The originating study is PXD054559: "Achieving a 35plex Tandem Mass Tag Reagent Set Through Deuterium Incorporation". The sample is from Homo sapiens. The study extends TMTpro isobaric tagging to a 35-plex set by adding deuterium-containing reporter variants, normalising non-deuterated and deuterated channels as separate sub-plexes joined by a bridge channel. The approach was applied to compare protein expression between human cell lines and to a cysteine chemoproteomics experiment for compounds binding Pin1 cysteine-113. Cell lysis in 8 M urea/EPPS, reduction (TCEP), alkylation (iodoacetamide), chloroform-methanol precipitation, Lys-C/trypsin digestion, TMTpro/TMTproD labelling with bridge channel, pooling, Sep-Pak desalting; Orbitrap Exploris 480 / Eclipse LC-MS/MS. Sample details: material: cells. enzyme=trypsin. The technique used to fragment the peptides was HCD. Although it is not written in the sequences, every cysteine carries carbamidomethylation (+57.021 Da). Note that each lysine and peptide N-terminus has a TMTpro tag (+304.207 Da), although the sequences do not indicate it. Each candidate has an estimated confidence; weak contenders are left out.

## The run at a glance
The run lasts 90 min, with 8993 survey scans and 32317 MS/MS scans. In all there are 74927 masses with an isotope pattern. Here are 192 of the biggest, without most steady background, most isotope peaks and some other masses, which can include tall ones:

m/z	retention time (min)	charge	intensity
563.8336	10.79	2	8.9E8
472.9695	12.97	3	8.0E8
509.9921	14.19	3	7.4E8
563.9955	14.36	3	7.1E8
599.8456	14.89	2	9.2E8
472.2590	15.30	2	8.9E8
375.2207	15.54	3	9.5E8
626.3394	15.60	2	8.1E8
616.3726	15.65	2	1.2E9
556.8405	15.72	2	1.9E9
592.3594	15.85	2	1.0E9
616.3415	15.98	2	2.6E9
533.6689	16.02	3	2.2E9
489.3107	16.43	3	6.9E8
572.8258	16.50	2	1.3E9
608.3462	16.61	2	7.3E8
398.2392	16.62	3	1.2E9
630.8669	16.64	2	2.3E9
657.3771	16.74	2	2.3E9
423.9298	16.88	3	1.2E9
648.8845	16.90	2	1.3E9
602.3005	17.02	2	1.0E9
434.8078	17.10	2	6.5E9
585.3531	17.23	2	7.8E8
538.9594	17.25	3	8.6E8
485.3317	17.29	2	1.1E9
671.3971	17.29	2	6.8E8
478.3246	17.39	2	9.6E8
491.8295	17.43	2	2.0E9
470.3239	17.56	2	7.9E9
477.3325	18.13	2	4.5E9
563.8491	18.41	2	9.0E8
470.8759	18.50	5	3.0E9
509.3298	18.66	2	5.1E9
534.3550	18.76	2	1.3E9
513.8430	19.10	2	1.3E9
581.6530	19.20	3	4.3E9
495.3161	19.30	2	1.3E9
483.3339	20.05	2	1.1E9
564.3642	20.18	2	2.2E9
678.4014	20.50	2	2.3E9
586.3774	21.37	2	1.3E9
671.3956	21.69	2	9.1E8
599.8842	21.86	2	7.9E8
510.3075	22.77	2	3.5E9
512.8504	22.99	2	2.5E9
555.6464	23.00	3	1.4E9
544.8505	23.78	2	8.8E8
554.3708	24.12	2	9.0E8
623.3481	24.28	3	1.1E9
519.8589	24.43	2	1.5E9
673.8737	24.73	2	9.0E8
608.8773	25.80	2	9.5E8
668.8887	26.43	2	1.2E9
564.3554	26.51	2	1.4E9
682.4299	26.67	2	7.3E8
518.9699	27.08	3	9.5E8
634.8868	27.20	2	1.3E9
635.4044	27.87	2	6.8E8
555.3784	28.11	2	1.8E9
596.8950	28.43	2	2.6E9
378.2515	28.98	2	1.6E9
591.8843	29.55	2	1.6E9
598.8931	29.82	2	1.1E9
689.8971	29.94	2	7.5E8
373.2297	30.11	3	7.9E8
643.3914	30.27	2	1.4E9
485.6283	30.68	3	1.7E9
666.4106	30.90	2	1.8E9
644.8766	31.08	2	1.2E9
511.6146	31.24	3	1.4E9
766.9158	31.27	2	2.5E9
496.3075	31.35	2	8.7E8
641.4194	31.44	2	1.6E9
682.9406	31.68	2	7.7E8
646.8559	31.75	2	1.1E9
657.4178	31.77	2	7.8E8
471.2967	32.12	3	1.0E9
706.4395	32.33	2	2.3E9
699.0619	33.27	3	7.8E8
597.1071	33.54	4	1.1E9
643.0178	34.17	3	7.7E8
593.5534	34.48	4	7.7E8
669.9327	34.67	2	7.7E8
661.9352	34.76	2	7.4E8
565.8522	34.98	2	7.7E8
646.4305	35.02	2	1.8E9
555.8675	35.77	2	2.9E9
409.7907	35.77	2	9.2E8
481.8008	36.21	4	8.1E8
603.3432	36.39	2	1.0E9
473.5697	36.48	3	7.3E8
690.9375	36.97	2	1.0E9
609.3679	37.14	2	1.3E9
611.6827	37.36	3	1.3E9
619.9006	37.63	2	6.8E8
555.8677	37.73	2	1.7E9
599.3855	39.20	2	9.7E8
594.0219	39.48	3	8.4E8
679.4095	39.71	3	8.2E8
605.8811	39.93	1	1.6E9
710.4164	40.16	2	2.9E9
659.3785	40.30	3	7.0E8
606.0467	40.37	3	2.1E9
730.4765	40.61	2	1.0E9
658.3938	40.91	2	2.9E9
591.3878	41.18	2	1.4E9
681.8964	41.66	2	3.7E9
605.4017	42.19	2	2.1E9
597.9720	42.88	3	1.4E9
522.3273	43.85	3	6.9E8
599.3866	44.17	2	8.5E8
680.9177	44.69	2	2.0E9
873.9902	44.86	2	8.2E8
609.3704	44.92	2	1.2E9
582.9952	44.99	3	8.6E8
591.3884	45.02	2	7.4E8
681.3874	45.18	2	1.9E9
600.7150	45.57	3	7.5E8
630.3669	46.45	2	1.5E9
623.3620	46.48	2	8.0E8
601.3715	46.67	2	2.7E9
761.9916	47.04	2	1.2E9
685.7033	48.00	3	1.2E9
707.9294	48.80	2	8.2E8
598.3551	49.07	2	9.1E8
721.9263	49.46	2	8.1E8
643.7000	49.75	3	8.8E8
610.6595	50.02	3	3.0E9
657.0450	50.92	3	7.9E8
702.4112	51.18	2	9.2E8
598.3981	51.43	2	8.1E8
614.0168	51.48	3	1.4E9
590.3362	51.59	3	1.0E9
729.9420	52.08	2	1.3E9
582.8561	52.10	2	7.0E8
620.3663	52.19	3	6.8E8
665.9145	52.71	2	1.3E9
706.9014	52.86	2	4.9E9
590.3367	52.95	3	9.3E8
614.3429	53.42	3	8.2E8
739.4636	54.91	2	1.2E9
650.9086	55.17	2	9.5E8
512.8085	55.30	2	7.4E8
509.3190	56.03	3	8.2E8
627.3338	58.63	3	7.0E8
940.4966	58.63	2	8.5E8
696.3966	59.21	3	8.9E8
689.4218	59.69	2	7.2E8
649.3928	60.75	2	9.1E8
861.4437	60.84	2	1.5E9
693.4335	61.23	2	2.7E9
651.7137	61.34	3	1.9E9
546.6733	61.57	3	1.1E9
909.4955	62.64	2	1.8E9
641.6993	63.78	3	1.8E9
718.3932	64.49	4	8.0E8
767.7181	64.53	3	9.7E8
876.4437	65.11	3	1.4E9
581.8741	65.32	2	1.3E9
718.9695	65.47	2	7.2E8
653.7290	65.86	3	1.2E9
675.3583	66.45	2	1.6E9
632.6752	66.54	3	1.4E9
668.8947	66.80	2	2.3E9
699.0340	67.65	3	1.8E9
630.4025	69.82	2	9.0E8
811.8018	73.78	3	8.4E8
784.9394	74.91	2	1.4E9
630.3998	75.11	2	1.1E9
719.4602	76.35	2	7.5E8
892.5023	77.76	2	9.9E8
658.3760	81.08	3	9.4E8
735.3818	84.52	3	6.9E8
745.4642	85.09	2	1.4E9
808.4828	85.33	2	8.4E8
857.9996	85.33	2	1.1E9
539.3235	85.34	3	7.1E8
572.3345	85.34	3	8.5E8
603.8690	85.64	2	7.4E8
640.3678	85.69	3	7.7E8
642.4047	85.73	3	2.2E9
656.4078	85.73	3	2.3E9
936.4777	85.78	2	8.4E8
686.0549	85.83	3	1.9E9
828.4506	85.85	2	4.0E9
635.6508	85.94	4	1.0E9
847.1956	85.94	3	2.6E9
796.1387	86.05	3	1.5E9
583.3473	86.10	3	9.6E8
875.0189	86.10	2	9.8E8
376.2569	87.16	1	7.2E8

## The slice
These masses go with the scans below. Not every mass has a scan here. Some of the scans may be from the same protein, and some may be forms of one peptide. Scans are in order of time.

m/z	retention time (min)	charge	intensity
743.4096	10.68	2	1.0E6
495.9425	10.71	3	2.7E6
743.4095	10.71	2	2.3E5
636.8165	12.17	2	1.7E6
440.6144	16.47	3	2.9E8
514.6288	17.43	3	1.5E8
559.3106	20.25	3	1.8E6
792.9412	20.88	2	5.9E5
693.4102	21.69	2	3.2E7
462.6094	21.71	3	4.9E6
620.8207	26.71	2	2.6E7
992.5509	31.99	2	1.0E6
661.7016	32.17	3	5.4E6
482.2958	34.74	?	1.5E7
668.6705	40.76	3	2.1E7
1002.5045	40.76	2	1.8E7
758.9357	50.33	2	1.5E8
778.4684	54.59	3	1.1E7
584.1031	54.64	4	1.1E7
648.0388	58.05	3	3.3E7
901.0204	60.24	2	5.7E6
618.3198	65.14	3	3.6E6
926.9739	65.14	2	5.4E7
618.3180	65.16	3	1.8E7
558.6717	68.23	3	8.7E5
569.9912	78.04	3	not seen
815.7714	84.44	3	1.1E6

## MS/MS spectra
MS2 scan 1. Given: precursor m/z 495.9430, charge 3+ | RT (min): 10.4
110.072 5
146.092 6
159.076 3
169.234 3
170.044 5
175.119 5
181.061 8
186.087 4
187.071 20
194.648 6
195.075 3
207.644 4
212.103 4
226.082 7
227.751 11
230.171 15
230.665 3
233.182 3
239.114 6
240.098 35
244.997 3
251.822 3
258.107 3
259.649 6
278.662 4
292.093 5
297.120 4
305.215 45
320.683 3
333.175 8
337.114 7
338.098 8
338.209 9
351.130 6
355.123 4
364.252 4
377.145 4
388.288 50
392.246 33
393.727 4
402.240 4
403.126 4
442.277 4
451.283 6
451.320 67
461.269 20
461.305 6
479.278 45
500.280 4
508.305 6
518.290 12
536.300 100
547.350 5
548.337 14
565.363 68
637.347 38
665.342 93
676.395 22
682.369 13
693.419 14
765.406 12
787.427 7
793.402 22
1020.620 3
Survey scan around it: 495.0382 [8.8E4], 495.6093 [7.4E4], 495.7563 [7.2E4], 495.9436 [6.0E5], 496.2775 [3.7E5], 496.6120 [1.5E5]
Top hit: SSGEQQNK (prob. 99%)
Peak labels:
536.30 b(3)
665.34 b(4)
565.36 y(2)
451.32 y(1)
479.28 b(2)
305.22 tag ion
637.35 a(4)
240.10 internal EQ-H2O
392.25 b(1)
793.40 b(5)
676.40 y(3)-NH3
187.07 internal GE
461.27 b(2)-H2O
548.34 y(2)-NH3
693.42 y(3)
765.41 a(5)
518.29 b(3)-H2O
451.28 a(2)
508.31 a(3)
547.35 y(2)-H2O
364.25 a(1)
258.11 internal EQ
159.08 internal GE-CO

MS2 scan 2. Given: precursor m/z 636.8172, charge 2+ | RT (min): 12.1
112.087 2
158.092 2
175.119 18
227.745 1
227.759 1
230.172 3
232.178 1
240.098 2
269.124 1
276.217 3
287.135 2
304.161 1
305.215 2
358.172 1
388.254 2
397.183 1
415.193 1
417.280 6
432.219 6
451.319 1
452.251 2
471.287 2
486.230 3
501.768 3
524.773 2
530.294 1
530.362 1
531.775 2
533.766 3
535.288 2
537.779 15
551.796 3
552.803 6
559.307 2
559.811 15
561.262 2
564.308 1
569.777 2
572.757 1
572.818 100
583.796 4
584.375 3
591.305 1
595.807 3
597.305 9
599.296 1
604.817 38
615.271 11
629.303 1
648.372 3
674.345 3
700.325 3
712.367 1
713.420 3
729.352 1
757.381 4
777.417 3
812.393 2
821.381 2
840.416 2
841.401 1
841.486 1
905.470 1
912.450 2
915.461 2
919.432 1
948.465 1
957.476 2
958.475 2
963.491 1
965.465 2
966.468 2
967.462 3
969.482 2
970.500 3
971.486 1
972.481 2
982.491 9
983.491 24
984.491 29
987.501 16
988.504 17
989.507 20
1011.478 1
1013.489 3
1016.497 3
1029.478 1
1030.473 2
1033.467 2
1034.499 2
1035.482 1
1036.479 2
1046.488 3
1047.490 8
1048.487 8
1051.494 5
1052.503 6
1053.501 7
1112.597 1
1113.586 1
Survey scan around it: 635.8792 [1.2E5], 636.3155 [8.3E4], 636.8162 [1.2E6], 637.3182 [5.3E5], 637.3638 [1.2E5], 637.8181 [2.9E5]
Top hit: M(ox)M(ox)LEQER (prob. 90%)
Peak labels:
604.82 prec-CH4SO^2+
175.12 y(1)
432.22 y(3)
757.38 y(6)-CH4SO
777.42 b(4)-CH4SO
674.35 y(5)
648.37 b(3)-CH4SO
158.09 y(1)-NH3
452.25 b(1)
305.22 tag ion
287.14 y(2)-NH3
535.29 b(2)-CH4SO
112.09 immonium R-NH3
561.26 y(4)
821.38 y(6)
415.19 y(3)-NH3
712.37 b(3)
304.16 y(2)
905.47 b(5)-CH4SO

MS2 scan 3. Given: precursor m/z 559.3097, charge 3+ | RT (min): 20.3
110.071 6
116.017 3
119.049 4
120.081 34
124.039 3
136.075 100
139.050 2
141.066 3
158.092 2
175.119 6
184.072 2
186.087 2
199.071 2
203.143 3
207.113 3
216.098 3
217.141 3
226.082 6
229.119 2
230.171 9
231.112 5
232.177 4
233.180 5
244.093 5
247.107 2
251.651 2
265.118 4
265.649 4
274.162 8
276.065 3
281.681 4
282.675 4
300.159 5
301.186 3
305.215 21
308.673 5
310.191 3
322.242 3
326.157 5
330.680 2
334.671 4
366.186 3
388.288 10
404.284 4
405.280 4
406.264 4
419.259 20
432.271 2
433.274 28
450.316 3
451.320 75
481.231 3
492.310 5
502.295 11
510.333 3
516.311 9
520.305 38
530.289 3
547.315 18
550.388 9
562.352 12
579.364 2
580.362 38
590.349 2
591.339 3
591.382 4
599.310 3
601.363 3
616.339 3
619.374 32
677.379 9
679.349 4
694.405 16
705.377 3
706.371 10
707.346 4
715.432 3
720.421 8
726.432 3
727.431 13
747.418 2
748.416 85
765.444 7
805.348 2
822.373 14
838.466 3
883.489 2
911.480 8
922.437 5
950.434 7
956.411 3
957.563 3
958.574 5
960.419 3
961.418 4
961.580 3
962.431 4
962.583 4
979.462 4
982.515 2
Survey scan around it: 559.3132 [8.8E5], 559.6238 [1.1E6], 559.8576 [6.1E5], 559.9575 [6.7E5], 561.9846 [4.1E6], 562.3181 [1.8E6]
Top hit: GGTVEYANEK (prob. 99%)
Peak labels:
136.08 immonium Y
748.42 b(5)
451.32 y(1)
580.36 y(2)
520.31 b(3)
619.37 b(4)
305.22 tag ion
419.26 b(2)
694.41 y(3)
562.35 y(2)-H2O
502.30 b(3)-H2O
677.38 y(3)-NH3
911.48 b(6)
720.42 a(5)
765.44 y(4)
226.08 internal NE-H2O
492.31 a(3)
244.09 internal NE
591.38 a(4)
281.68 y(2)-H2O^2+
838.47 prec^2+
601.36 b(4)-H2O
216.10 internal NE-CO
982.52 b(7)
883.49 a(6)
186.09 internal AN
158.09 internal AN-CO
229.12 internal VE

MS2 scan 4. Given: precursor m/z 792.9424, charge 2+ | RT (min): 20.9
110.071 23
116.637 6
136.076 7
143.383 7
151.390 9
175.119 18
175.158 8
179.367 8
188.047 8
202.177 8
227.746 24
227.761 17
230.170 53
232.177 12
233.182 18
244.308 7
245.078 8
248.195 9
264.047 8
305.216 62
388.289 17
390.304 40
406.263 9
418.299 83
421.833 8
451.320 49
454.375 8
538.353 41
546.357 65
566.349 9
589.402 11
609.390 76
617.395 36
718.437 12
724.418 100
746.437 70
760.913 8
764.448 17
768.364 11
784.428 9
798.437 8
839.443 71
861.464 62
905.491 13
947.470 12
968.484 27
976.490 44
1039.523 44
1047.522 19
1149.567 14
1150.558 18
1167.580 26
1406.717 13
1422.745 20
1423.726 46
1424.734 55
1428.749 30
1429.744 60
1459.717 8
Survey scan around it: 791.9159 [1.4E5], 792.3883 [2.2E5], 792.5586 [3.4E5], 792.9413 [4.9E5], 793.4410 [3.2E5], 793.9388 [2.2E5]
Top hit: LQAEN(deam)DASK (prob. 99%)
Peak labels:
724.42 y(4)
418.30 b(1)
609.39 y(3)
839.44 y(5)
746.44 b(4)
546.36 b(2)
861.46 b(5)
305.22 tag ion
451.32 y(1)
976.49 b(6)
1039.52 y(7)
538.35 y(2)
390.30 a(1)
617.40 b(3)
968.48 y(6)
1167.58 y(8)
1047.52 b(7)
1150.56 y(8)-NH3
1149.57 y(8)-H2O
718.44 a(4)
589.40 a(3)
784.43 prec-NH3^2+
245.08 internal EN(deam)

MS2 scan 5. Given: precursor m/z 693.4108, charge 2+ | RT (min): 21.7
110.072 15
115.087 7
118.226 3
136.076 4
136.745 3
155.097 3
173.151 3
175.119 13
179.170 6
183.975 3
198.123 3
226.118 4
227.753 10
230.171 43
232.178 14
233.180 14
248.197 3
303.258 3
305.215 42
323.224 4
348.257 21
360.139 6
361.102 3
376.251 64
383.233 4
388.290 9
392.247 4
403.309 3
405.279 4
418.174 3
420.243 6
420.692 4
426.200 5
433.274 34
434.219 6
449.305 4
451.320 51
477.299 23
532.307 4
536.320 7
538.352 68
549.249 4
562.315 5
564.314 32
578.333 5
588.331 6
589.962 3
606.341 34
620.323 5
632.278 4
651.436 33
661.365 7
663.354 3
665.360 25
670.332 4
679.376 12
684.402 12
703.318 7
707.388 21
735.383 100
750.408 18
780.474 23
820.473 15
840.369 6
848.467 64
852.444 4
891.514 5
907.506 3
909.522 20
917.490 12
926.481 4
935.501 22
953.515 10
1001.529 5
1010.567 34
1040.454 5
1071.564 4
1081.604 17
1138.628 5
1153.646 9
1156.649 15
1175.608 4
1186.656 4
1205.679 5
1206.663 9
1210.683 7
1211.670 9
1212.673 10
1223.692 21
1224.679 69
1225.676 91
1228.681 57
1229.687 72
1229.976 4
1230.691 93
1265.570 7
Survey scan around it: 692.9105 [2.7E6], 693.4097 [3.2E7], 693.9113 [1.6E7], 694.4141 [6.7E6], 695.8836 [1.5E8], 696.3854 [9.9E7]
Top hit: ATEEISK (prob. 99%)
Peak labels:
735.38 b(4)
538.35 y(2)
376.25 b(1)
848.47 b(5)
451.32 y(1)
305.22 tag ion
1010.57 y(6)
606.34 b(3)
651.44 y(3)
780.47 y(4)
477.30 b(2)
935.50 b(6)
707.39 a(4)
348.26 a(1)
909.52 y(5)
820.47 a(5)
917.49 b(6)-H2O
684.40 prec-H2O^2+
360.14 internal TEE
588.33 b(3)-H2O
891.51 y(5)-H2O
449.31 a(2)
907.51 a(6)

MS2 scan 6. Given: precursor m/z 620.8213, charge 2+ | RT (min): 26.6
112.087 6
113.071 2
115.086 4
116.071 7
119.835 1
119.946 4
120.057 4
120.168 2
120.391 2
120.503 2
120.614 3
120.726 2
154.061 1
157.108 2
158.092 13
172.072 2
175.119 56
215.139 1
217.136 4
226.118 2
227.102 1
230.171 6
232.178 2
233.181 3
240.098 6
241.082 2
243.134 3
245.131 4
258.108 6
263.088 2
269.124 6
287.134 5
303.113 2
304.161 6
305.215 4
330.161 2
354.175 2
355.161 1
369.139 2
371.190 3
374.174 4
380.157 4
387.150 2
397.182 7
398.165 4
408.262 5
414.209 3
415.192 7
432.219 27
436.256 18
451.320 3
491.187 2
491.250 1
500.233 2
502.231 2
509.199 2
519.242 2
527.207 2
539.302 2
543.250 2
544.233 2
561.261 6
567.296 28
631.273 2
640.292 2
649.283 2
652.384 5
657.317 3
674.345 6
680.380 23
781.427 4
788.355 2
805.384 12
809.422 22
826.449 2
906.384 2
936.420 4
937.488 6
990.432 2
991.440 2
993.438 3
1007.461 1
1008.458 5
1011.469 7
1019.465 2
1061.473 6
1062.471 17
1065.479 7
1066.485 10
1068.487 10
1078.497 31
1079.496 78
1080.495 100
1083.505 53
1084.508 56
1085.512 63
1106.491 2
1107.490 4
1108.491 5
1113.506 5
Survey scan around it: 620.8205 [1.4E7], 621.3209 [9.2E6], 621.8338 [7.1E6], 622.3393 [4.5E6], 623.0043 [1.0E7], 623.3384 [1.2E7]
Against scan 2, the neutral mass is about 31.99 Da lighter. The peaks in common include scan 2's y(1), y(2), y(3), y(4) and y(5). Shifted by that mass: scan 2's b(3) to 680.38.
Top hit: MMLEQER (prob. 99%)
Peak labels:
175.12 y(1)
567.30 b(2)
432.22 y(3)
680.38 b(3)
809.42 b(4)
436.26 b(1)
158.09 y(1)-NH3
805.38 y(6)
415.19 y(3)-NH3
674.35 y(5)
112.09 immonium R-NH3
937.49 b(5)
304.16 y(2)
561.26 y(4)
287.13 y(2)-NH3
652.38 a(3)
408.26 a(1)
374.17 internal MLE
305.22 tag ion
781.43 a(4)
657.32 y(5)-NH3
371.19 internal LEQ
414.21 y(3)-H2O
539.30 a(2)
387.15 internal EQE
544.23 y(4)-NH3
788.36 y(6)-NH3
369.14 internal EQE-H2O
157.11 y(1)-H2O
500.23 internal LEQE
502.23 internal MLEQ
543.25 y(4)-H2O

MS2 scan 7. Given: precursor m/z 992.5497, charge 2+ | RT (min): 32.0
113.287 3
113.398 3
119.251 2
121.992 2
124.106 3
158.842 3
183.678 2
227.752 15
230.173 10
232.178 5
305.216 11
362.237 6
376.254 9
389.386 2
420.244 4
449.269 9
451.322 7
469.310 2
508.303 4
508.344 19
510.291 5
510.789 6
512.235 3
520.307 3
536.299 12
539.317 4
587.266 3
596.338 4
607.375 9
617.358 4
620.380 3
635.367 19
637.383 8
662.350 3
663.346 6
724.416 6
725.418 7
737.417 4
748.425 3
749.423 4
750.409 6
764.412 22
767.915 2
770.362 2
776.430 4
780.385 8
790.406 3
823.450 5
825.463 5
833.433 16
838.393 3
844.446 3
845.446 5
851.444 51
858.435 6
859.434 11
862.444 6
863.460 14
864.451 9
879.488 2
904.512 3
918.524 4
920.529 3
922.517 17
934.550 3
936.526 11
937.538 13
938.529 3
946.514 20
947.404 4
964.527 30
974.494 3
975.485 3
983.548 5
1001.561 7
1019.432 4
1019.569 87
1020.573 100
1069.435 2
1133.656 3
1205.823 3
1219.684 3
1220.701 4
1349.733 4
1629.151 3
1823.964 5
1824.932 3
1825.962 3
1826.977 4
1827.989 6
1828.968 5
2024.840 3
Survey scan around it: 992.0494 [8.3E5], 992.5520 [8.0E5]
Top hit: GSSVESLPPTSEGK picked at isotope +1 (prob. 99%)
Peak labels:
1020.57 y(7) isotope
1019.57 y(7)
851.44 b(6)
964.53 b(7)
764.41 b(5)
946.51 b(7)-H2O
508.34 y(2)
635.37 b(4)
922.52 y(6)
833.43 b(6)-H2O
536.30 b(3)
305.22 tag ion
607.38 a(4)
449.27 b(2)
637.38 y(3)
451.32 y(1)
725.42 y(4) isotope
1001.56 y(7)-H2O
510.79 y(7)^2+ isotope
724.42 y(4)
362.24 b(1)
823.45 a(6)
825.46 y(5)
510.29 y(7)^2+
617.36 b(4)-H2O
508.30 a(3)
512.24 internal PPTSE
1219.68 y(9)
904.51 y(6)-H2O
767.92 y(12)^2+

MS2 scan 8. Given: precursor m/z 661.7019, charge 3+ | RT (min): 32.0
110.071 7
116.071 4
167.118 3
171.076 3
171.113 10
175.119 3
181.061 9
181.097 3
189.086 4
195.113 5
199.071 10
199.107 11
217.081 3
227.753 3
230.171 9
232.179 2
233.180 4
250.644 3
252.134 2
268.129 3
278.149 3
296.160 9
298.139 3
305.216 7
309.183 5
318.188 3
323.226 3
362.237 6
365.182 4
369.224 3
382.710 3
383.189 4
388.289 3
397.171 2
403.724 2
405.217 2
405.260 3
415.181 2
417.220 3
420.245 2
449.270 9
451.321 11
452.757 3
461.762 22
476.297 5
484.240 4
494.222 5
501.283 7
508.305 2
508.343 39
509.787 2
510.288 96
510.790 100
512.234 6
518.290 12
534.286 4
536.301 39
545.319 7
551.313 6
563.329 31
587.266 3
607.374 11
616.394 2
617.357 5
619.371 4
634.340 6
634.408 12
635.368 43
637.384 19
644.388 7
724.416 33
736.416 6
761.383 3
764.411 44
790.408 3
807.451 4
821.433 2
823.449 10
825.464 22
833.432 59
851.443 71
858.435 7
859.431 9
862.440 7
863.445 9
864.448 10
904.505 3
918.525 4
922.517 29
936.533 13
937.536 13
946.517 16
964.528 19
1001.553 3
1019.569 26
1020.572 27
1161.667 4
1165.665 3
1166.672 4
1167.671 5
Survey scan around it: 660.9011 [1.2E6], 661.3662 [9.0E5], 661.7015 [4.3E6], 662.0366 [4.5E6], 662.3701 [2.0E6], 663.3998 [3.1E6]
Top hit: GSSVESLPPTSEGK (prob. 99%)
Peak labels:
510.79 y(7)^2+ isotope
510.29 y(7)^2+
851.44 b(6)
833.43 b(6)-H2O
764.41 b(5)
635.37 b(4)
536.30 b(3)
508.34 y(2)
724.42 y(4)
922.52 y(6)
1020.57 y(7) isotope
1019.57 y(7)
461.76 y(6)^2+
825.46 y(5)
964.53 b(7)
637.38 y(3)
946.52 b(7)-H2O
937.54 a(7) isotope
936.53 a(7)
518.29 b(3)-H2O
199.11 internal PT
451.32 y(1)
607.37 a(4)
199.07 internal ES-H2O
171.11 internal PT-CO
823.45 a(6)
296.16 internal PPT
449.27 b(2)
501.28 y(7)-H2O^2+
305.22 tag ion
512.23 internal PPTSE
362.24 b(1)
736.42 a(5)
195.11 internal PP
617.36 b(4)-H2O
189.09 internal TS
619.37 y(3)-H2O
807.45 y(5)-H2O
167.12 internal PP-CO
217.08 internal ES
181.10 internal PT-H2O
1001.55 y(7)-H2O
452.76 y(6)-H2O^2+
171.08 internal TS-H2O
278.15 internal PPT-H2O
904.51 y(6)-H2O
415.18 internal PTSE
508.31 a(3)

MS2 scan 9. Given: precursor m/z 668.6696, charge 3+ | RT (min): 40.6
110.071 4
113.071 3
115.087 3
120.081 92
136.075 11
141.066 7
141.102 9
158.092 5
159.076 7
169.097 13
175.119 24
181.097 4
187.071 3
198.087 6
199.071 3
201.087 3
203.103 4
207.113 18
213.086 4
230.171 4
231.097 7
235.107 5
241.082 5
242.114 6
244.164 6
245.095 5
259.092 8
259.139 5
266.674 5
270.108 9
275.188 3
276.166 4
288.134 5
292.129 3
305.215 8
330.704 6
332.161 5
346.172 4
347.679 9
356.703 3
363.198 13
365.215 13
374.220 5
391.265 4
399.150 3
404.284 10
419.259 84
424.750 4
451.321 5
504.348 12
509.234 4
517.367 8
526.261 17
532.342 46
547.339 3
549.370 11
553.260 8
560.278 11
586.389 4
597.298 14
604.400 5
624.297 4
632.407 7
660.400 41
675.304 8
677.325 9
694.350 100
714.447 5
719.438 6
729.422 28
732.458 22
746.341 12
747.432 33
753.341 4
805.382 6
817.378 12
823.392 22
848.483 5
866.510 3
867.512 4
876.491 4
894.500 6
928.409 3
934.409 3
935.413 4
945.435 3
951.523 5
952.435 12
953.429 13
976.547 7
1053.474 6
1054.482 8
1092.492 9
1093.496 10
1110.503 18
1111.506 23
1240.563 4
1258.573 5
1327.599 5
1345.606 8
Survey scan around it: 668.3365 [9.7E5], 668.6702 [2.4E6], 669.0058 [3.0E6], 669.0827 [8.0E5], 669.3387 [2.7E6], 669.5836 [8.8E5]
Top hit: NLQSFGTEEPAYSTR (prob. 99%)
Peak labels:
694.35 y(6)
120.08 immonium F
419.26 b(1)
532.34 b(2)
660.40 b(3)
747.43 b(4)
729.42 b(4)-H2O
175.12 y(1)
1111.51 y(10) isotope
823.39 y(7)
1110.50 y(10)
207.11 internal SF-CO
526.26 y(4)
597.30 y(5)
363.20 y(3)
169.10 internal PA
952.44 y(8)
504.35 a(2)
136.08 immonium Y
1093.50 y(10)-H2O isotope
141.10 internal PA-CO
677.33 y(6)-NH3
1092.49 y(10)-H2O
347.68 y(6)^2+
1054.48 y(9) isotope
305.22 tag ion
259.09 internal EE
141.07 internal GT-H2O
632.41 a(3)
159.08 internal GT
231.10 internal TE
805.38 y(7)-H2O
1053.47 y(9)
719.44 a(4)
894.50 b(5)
235.11 internal SF
332.16 internal PAY
951.52 b(6)
241.08 internal EE-H2O
158.09 y(1)-NH3
259.14 y(2)-NH3
509.23 y(4)-NH3
346.17 y(3)-NH3
203.10 internal TE-CO
276.17 y(2)
391.27 a(1)
876.49 b(5)-H2O
213.09 internal TE-H2O
935.41 y(8)-NH3
292.13 internal SFG
866.51 a(5)

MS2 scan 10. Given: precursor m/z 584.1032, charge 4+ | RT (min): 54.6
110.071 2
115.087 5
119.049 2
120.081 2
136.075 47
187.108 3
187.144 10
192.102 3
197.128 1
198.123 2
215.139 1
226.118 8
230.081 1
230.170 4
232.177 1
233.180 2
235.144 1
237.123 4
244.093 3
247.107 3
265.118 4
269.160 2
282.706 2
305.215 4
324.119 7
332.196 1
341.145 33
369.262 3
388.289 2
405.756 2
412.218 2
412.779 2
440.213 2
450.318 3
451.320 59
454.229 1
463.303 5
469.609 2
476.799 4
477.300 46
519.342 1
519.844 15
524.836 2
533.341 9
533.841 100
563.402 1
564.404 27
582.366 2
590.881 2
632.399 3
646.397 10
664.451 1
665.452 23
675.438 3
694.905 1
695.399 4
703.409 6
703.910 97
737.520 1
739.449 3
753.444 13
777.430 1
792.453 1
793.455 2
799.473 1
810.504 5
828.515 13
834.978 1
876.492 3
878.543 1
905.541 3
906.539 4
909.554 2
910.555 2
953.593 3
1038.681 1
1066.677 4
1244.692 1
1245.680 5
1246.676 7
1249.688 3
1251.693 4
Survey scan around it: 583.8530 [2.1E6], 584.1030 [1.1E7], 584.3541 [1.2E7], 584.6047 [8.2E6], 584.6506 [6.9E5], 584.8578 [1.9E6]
Top hit: KSELPQDVYTIK (prob. 99%)
Peak labels:
533.84 b(4)^2+
703.91 b(7)^2+
451.32 y(1)
136.08 immonium Y
477.30 b(3)^2+
341.15 internal PQD
564.40 y(2)
665.45 y(3)
753.44 b(8)^2+
828.52 y(4)
646.40 b(6)^2+
187.14 internal TI-CO
226.12 internal PQ
810.50 y(4)-H2O
1066.68 b(4)
695.40 b(7)-NH3^2+
237.12 internal YT-CO
305.22 tag ion
265.12 internal YT
953.59 b(3)
369.26 b(1)^2+
876.49 b(10)-H2O^2+
244.09 internal QD
247.11 internal YT-H2O
524.84 b(4)-H2O^2+
910.56 y(5)-NH3
412.78 b(2)^2+
440.21 internal PQDV
405.76 y(4)-H2O^2+
582.37 b(5)^2+
198.12 internal PQ-CO
282.71 y(2)^2+
1038.68 a(4)
215.14 internal TI
834.98 b(9)^2+
197.13 internal TI-H2O
694.91 b(7)-H2O^2+
454.23 internal LPQD
737.52 b(1)

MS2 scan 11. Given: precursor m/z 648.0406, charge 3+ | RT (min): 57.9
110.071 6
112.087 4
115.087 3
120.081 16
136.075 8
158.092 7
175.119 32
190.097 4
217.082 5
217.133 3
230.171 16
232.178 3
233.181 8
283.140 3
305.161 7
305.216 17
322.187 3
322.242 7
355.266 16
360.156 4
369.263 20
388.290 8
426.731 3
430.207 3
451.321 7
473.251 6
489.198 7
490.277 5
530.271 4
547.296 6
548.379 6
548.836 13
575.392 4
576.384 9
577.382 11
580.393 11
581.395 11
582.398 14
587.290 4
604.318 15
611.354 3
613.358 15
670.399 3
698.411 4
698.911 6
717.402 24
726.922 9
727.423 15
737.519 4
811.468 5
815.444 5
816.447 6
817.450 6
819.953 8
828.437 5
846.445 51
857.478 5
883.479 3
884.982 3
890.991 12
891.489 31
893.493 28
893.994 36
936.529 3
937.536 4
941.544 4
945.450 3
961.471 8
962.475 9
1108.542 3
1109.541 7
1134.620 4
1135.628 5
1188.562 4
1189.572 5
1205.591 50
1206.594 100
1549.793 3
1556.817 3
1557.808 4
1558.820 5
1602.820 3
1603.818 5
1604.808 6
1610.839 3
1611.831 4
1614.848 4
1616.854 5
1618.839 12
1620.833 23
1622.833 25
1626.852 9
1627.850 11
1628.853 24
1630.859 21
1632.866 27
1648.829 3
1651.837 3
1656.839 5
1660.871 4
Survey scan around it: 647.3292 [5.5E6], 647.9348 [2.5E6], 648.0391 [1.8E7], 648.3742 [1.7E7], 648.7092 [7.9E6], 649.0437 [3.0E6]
Top hit: KPFDEIGGPAFR (prob. 99%)
Peak labels:
846.45 y(8)
1205.59 y(11)
175.12 y(1)
717.40 y(7)
369.26 b(1)^2+
305.22 tag ion
120.08 immonium F
613.36 b(5)^2+
604.32 y(6)
727.42 b(8)^2+ isotope
548.84 b(4)^2+
962.48 y(9) isotope
726.92 b(8)^2+
961.47 y(9)
489.20 internal PFDE
158.09 y(1)-NH3
305.16 y(2)-NH3
473.25 y(4)-NH3
547.30 y(5)
698.91 b(7)^2+ isotope
490.28 y(4)
1189.57 y(11)-NH3 isotope
828.44 y(8)-H2O
587.29 y(6)-NH3
737.52 b(1)
112.09 immonium R-NH3
360.16 internal PFD
530.27 y(5)-NH3
1188.56 y(11)-NH3
698.41 b(7)^2+
283.14 internal GGPA
1108.54 y(10)
322.19 y(2)

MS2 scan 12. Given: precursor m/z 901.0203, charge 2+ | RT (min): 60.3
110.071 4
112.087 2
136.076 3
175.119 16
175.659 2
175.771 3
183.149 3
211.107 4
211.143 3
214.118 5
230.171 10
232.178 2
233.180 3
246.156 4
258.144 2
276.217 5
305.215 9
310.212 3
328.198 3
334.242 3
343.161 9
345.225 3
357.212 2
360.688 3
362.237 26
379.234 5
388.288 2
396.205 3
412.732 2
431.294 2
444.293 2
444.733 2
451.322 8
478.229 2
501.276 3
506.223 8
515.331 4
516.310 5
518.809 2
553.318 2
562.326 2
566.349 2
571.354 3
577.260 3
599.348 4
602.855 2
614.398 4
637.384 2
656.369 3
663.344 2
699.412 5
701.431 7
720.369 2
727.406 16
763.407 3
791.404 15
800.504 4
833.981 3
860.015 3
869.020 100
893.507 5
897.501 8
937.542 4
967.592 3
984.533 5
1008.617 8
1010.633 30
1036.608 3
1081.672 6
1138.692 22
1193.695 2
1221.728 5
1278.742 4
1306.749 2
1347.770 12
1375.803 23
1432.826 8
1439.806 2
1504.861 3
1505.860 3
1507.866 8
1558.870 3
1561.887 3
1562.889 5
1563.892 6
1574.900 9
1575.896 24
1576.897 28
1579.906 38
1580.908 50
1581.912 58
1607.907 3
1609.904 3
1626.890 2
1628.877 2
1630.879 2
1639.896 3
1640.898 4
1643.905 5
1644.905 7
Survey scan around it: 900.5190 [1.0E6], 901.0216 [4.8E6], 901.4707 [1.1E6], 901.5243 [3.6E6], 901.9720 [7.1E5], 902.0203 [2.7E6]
Top hit: GPGM(ox)GAPLVSVAVVAR (prob. 99%)
Peak labels:
869.02 prec-CH4SO^2+
1010.63 y(10)
362.24 b(1)
1375.80 y(15)-CH4SO
1138.69 y(12)
727.41 b(6)-CH4SO
175.12 y(1)
791.40 b(6)
305.22 tag ion
701.43 y(7)
1081.67 y(11)
516.31 b(3)
1221.73 y(13)-CH4SO
800.50 y(8)
515.33 y(5)
937.54 b(8)-CH4SO
614.40 y(6)
599.35 b(4)-CH4SO
246.16 y(2)
656.37 b(5)-CH4SO
334.24 a(1)
310.21 internal PLV
763.41 a(6)
345.23 y(3)
1036.61 b(9)-CH4SO
328.20 y(3)-NH3
431.29 a(2)
720.37 b(5)
1439.81 y(15)
663.34 b(4)
112.09 immonium R-NH3
444.29 y(4)
357.21 internal VSVA
258.14 internal SVA

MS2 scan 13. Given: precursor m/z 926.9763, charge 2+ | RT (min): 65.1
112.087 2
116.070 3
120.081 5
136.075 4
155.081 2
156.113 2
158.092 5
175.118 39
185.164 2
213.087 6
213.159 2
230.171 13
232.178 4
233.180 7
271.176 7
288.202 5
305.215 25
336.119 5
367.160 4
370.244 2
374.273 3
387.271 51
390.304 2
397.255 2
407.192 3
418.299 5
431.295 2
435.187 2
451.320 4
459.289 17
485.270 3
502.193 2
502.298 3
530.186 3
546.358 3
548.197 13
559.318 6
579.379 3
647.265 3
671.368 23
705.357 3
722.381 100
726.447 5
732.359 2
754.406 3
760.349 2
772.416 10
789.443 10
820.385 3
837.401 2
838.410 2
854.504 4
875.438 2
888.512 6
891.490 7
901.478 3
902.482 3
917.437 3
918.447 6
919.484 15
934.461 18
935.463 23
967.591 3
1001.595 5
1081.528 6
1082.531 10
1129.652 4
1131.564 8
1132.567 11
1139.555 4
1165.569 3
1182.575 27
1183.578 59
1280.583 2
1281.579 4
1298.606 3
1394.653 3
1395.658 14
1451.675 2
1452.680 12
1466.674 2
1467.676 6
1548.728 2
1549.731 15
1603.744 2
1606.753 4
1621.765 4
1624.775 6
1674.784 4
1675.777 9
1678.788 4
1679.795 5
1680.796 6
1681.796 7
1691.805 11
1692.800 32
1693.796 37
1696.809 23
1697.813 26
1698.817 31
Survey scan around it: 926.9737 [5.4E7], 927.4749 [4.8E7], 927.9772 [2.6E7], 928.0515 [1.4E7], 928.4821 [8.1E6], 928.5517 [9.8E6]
Top hit: PGPDTFPDYGDVLR (prob. 99%)
Peak labels:
722.38 y(6)
387.27 y(3)
175.12 y(1)
1182.58 y(10)
305.22 tag ion
671.37 b(4)
934.46 y(8)
459.29 b(2)
919.48 b(6)
548.20 internal PDYGD
1132.57 b(8) isotope
772.42 b(5)
1131.56 b(8)
891.49 a(6)
271.18 y(2)-NH3
1081.53 y(9)
213.09 internal PD
559.32 y(5)
158.09 y(1)-NH3
120.08 immonium F
288.20 y(2)
336.12 internal DYG
136.08 immonium Y
917.44 y(8)-NH3
1394.65 y(12)
502.30 y(4)
820.39 y(7)-NH3
647.27 internal PDYGDV
485.27 y(4)-NH3
705.36 y(6)-NH3
902.48 b(6)-H2O isotope
374.27 a(1)
901.48 b(6)-H2O
754.41 b(5)-H2O
185.16 internal VL-CO
112.09 immonium R-NH3
1280.58 y(11)-NH3
431.30 a(2)
838.41 y(7) isotope
213.16 internal VL
837.40 y(7)
1466.67 b(11)
155.08 internal GP
435.19 internal YGDV
370.24 y(3)-NH3
1451.68 y(13)

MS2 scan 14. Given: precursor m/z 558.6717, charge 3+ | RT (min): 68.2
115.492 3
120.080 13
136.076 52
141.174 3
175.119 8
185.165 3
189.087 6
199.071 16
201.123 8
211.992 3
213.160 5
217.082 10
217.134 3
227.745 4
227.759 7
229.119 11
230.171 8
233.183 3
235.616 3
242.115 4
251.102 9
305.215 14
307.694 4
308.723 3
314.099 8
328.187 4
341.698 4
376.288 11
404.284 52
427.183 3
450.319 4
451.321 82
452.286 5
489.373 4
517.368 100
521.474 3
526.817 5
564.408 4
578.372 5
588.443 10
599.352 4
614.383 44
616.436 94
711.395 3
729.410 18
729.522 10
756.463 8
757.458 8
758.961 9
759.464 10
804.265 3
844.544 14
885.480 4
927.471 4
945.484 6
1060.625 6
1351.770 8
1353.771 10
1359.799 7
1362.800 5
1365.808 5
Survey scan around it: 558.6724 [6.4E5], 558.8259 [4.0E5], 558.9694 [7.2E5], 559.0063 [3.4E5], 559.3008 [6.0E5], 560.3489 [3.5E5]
Top hit: VLVLDTDYK (prob. 99%)
Peak labels:
517.37 b(2)
616.44 b(3)
451.32 y(1)
136.08 immonium Y
404.28 b(1)
614.38 y(2)
729.41 y(3)
199.07 internal DT-H2O
844.54 b(5)
305.22 tag ion
229.12 internal LD
376.29 a(1)
729.52 b(4)
588.44 a(3)
217.08 internal DT
201.12 internal LD-CO
189.09 internal DT-CO
945.48 y(5)
1060.63 b(7)
213.16 internal LV
927.47 y(5)-H2O
489.37 a(2)
328.19 internal VLD
307.69 y(2)^2+
711.40 y(3)-H2O
185.17 internal LV-CO

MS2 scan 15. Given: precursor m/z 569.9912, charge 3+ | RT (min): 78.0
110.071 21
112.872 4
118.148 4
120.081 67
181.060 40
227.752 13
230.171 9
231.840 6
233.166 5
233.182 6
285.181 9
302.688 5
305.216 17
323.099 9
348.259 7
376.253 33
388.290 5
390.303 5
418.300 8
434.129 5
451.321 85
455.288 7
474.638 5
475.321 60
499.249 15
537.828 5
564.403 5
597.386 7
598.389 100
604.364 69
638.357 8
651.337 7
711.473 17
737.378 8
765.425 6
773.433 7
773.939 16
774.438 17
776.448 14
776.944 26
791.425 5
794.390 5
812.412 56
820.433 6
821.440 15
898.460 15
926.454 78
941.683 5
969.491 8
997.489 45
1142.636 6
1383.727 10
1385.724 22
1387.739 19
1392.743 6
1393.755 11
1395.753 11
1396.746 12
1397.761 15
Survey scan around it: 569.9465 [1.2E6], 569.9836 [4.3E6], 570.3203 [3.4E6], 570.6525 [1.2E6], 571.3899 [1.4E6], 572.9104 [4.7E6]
Top hit: none found

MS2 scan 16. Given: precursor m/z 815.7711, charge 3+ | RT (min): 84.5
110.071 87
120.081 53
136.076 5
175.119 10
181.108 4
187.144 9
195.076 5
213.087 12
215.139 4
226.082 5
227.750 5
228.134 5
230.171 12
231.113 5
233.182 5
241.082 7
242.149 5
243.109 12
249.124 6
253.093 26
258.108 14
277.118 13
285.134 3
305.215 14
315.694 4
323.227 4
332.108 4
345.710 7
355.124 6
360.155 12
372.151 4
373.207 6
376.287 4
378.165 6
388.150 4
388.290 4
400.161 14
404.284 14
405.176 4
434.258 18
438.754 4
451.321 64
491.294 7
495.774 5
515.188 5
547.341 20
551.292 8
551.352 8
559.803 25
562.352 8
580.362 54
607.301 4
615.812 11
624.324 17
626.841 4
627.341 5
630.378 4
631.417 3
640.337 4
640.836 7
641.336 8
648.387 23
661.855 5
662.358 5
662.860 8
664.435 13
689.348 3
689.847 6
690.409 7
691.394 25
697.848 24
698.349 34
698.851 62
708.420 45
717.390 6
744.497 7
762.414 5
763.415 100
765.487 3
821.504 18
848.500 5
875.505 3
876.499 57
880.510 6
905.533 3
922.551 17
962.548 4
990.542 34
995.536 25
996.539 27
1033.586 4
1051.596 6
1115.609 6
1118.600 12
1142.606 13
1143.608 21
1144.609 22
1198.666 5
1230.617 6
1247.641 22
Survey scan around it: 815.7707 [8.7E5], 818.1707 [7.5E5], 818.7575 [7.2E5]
Top hit: ELTDLNQEFETLQEK (prob. 99%)
Peak labels:
763.42 b(4)
451.32 y(1)
876.50 b(5)
580.36 y(2)
120.08 immonium F
708.42 y(3)
990.54 b(6)
691.39 y(3)-NH3
648.39 b(3)
1247.64 b(8)
547.34 b(2)
821.50 y(4)
434.26 b(1)
922.55 y(5)
258.11 internal QE
305.22 tag ion
277.12 internal EF
243.11 internal NQ
360.16 internal FET-H2O
1118.60 b(7)
187.14 internal LT-CO
562.35 y(2)-H2O
690.41 y(3)-H2O
345.71 y(3)-H2O^2+
1230.62 b(8)-NH3
249.12 internal EF-CO
378.17 internal FET
1051.60 y(6)
228.13 internal LN
848.50 a(5)
242.15 internal LQ
1198.67 y(7)
372.15 internal NQE
1033.59 y(6)-H2O
962.55 a(6)
630.38 b(3)-H2O
405.18 internal QEF
215.14 internal LT
905.53 y(5)-NH3

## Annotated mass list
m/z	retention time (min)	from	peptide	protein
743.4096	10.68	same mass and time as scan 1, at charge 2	SSGEQQNK	DAXX
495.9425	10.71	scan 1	SSGEQQNK	DAXX
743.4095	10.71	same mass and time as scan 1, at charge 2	SSGEQQNK	DAXX
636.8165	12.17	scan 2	M(ox)M(ox)LEQER	KIF5B
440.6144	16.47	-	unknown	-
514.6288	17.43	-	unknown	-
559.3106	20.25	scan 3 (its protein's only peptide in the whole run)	GGTVEYANEK	PIEZO1 (rests on one peptide)
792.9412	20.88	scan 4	LQAEN(deam)DASK	KIF5B
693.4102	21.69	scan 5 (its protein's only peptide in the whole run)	ATEEISK	ATAD3B (rests on one peptide)
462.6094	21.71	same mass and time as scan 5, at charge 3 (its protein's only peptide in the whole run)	ATEEISK	ATAD3B (rests on one peptide)
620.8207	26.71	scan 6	MMLEQER	KIF5B
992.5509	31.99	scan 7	GSSVESLPPTSEGK picked at isotope +1	MAP3K7
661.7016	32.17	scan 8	GSSVESLPPTSEGK	MAP3K7
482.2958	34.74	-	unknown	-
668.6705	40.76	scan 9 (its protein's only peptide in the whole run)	NLQSFGTEEPAYSTR	KAT7 (rests on one peptide)
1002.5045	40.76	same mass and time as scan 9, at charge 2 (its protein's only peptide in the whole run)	NLQSFGTEEPAYSTR	KAT7 (rests on one peptide)
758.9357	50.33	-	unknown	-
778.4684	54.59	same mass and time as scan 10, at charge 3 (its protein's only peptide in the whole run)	KSELPQDVYTIK	PPP2R5D (rests on one peptide)
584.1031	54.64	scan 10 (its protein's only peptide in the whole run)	KSELPQDVYTIK	PPP2R5D (rests on one peptide)
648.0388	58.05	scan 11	KPFDEIGGPAFR	MAP3K7
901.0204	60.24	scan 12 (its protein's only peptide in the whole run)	GPGM(ox)GAPLVSVAVVAR	OSGEP (rests on one peptide)
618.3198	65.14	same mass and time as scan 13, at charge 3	PGPDTFPDYGDVLR	DAXX
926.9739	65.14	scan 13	PGPDTFPDYGDVLR	DAXX
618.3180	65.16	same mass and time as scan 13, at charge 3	PGPDTFPDYGDVLR	DAXX
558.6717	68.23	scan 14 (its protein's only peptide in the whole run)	VLVLDTDYK	LGB of Bos taurus, a contaminant (rests on one peptide)
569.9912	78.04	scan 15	unknown	-
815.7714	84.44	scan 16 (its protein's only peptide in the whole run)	ELTDLNQEFETLQEK	LAMA3 (rests on one peptide)

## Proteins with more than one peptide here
- Scans 1 and 13: 2 peptides of Death domain-associated protein 6 (DAXX, Q9UER7). These scans cover residues 278-291 and 517-524 of its 740 residues.
- Scans 2, 4 and 6: 2 peptides of Kinesin-1 heavy chain (KIF5B, P33176). These scans cover residues 477-485 and 740-746 of its 963 residues.
- Scans 7, 8 and 11: 2 peptides of Mitogen-activated protein kinase kinase kinase 7 (MAP3K7, O43318). These scans cover residues 227-238 and 373-386 of its 606 residues.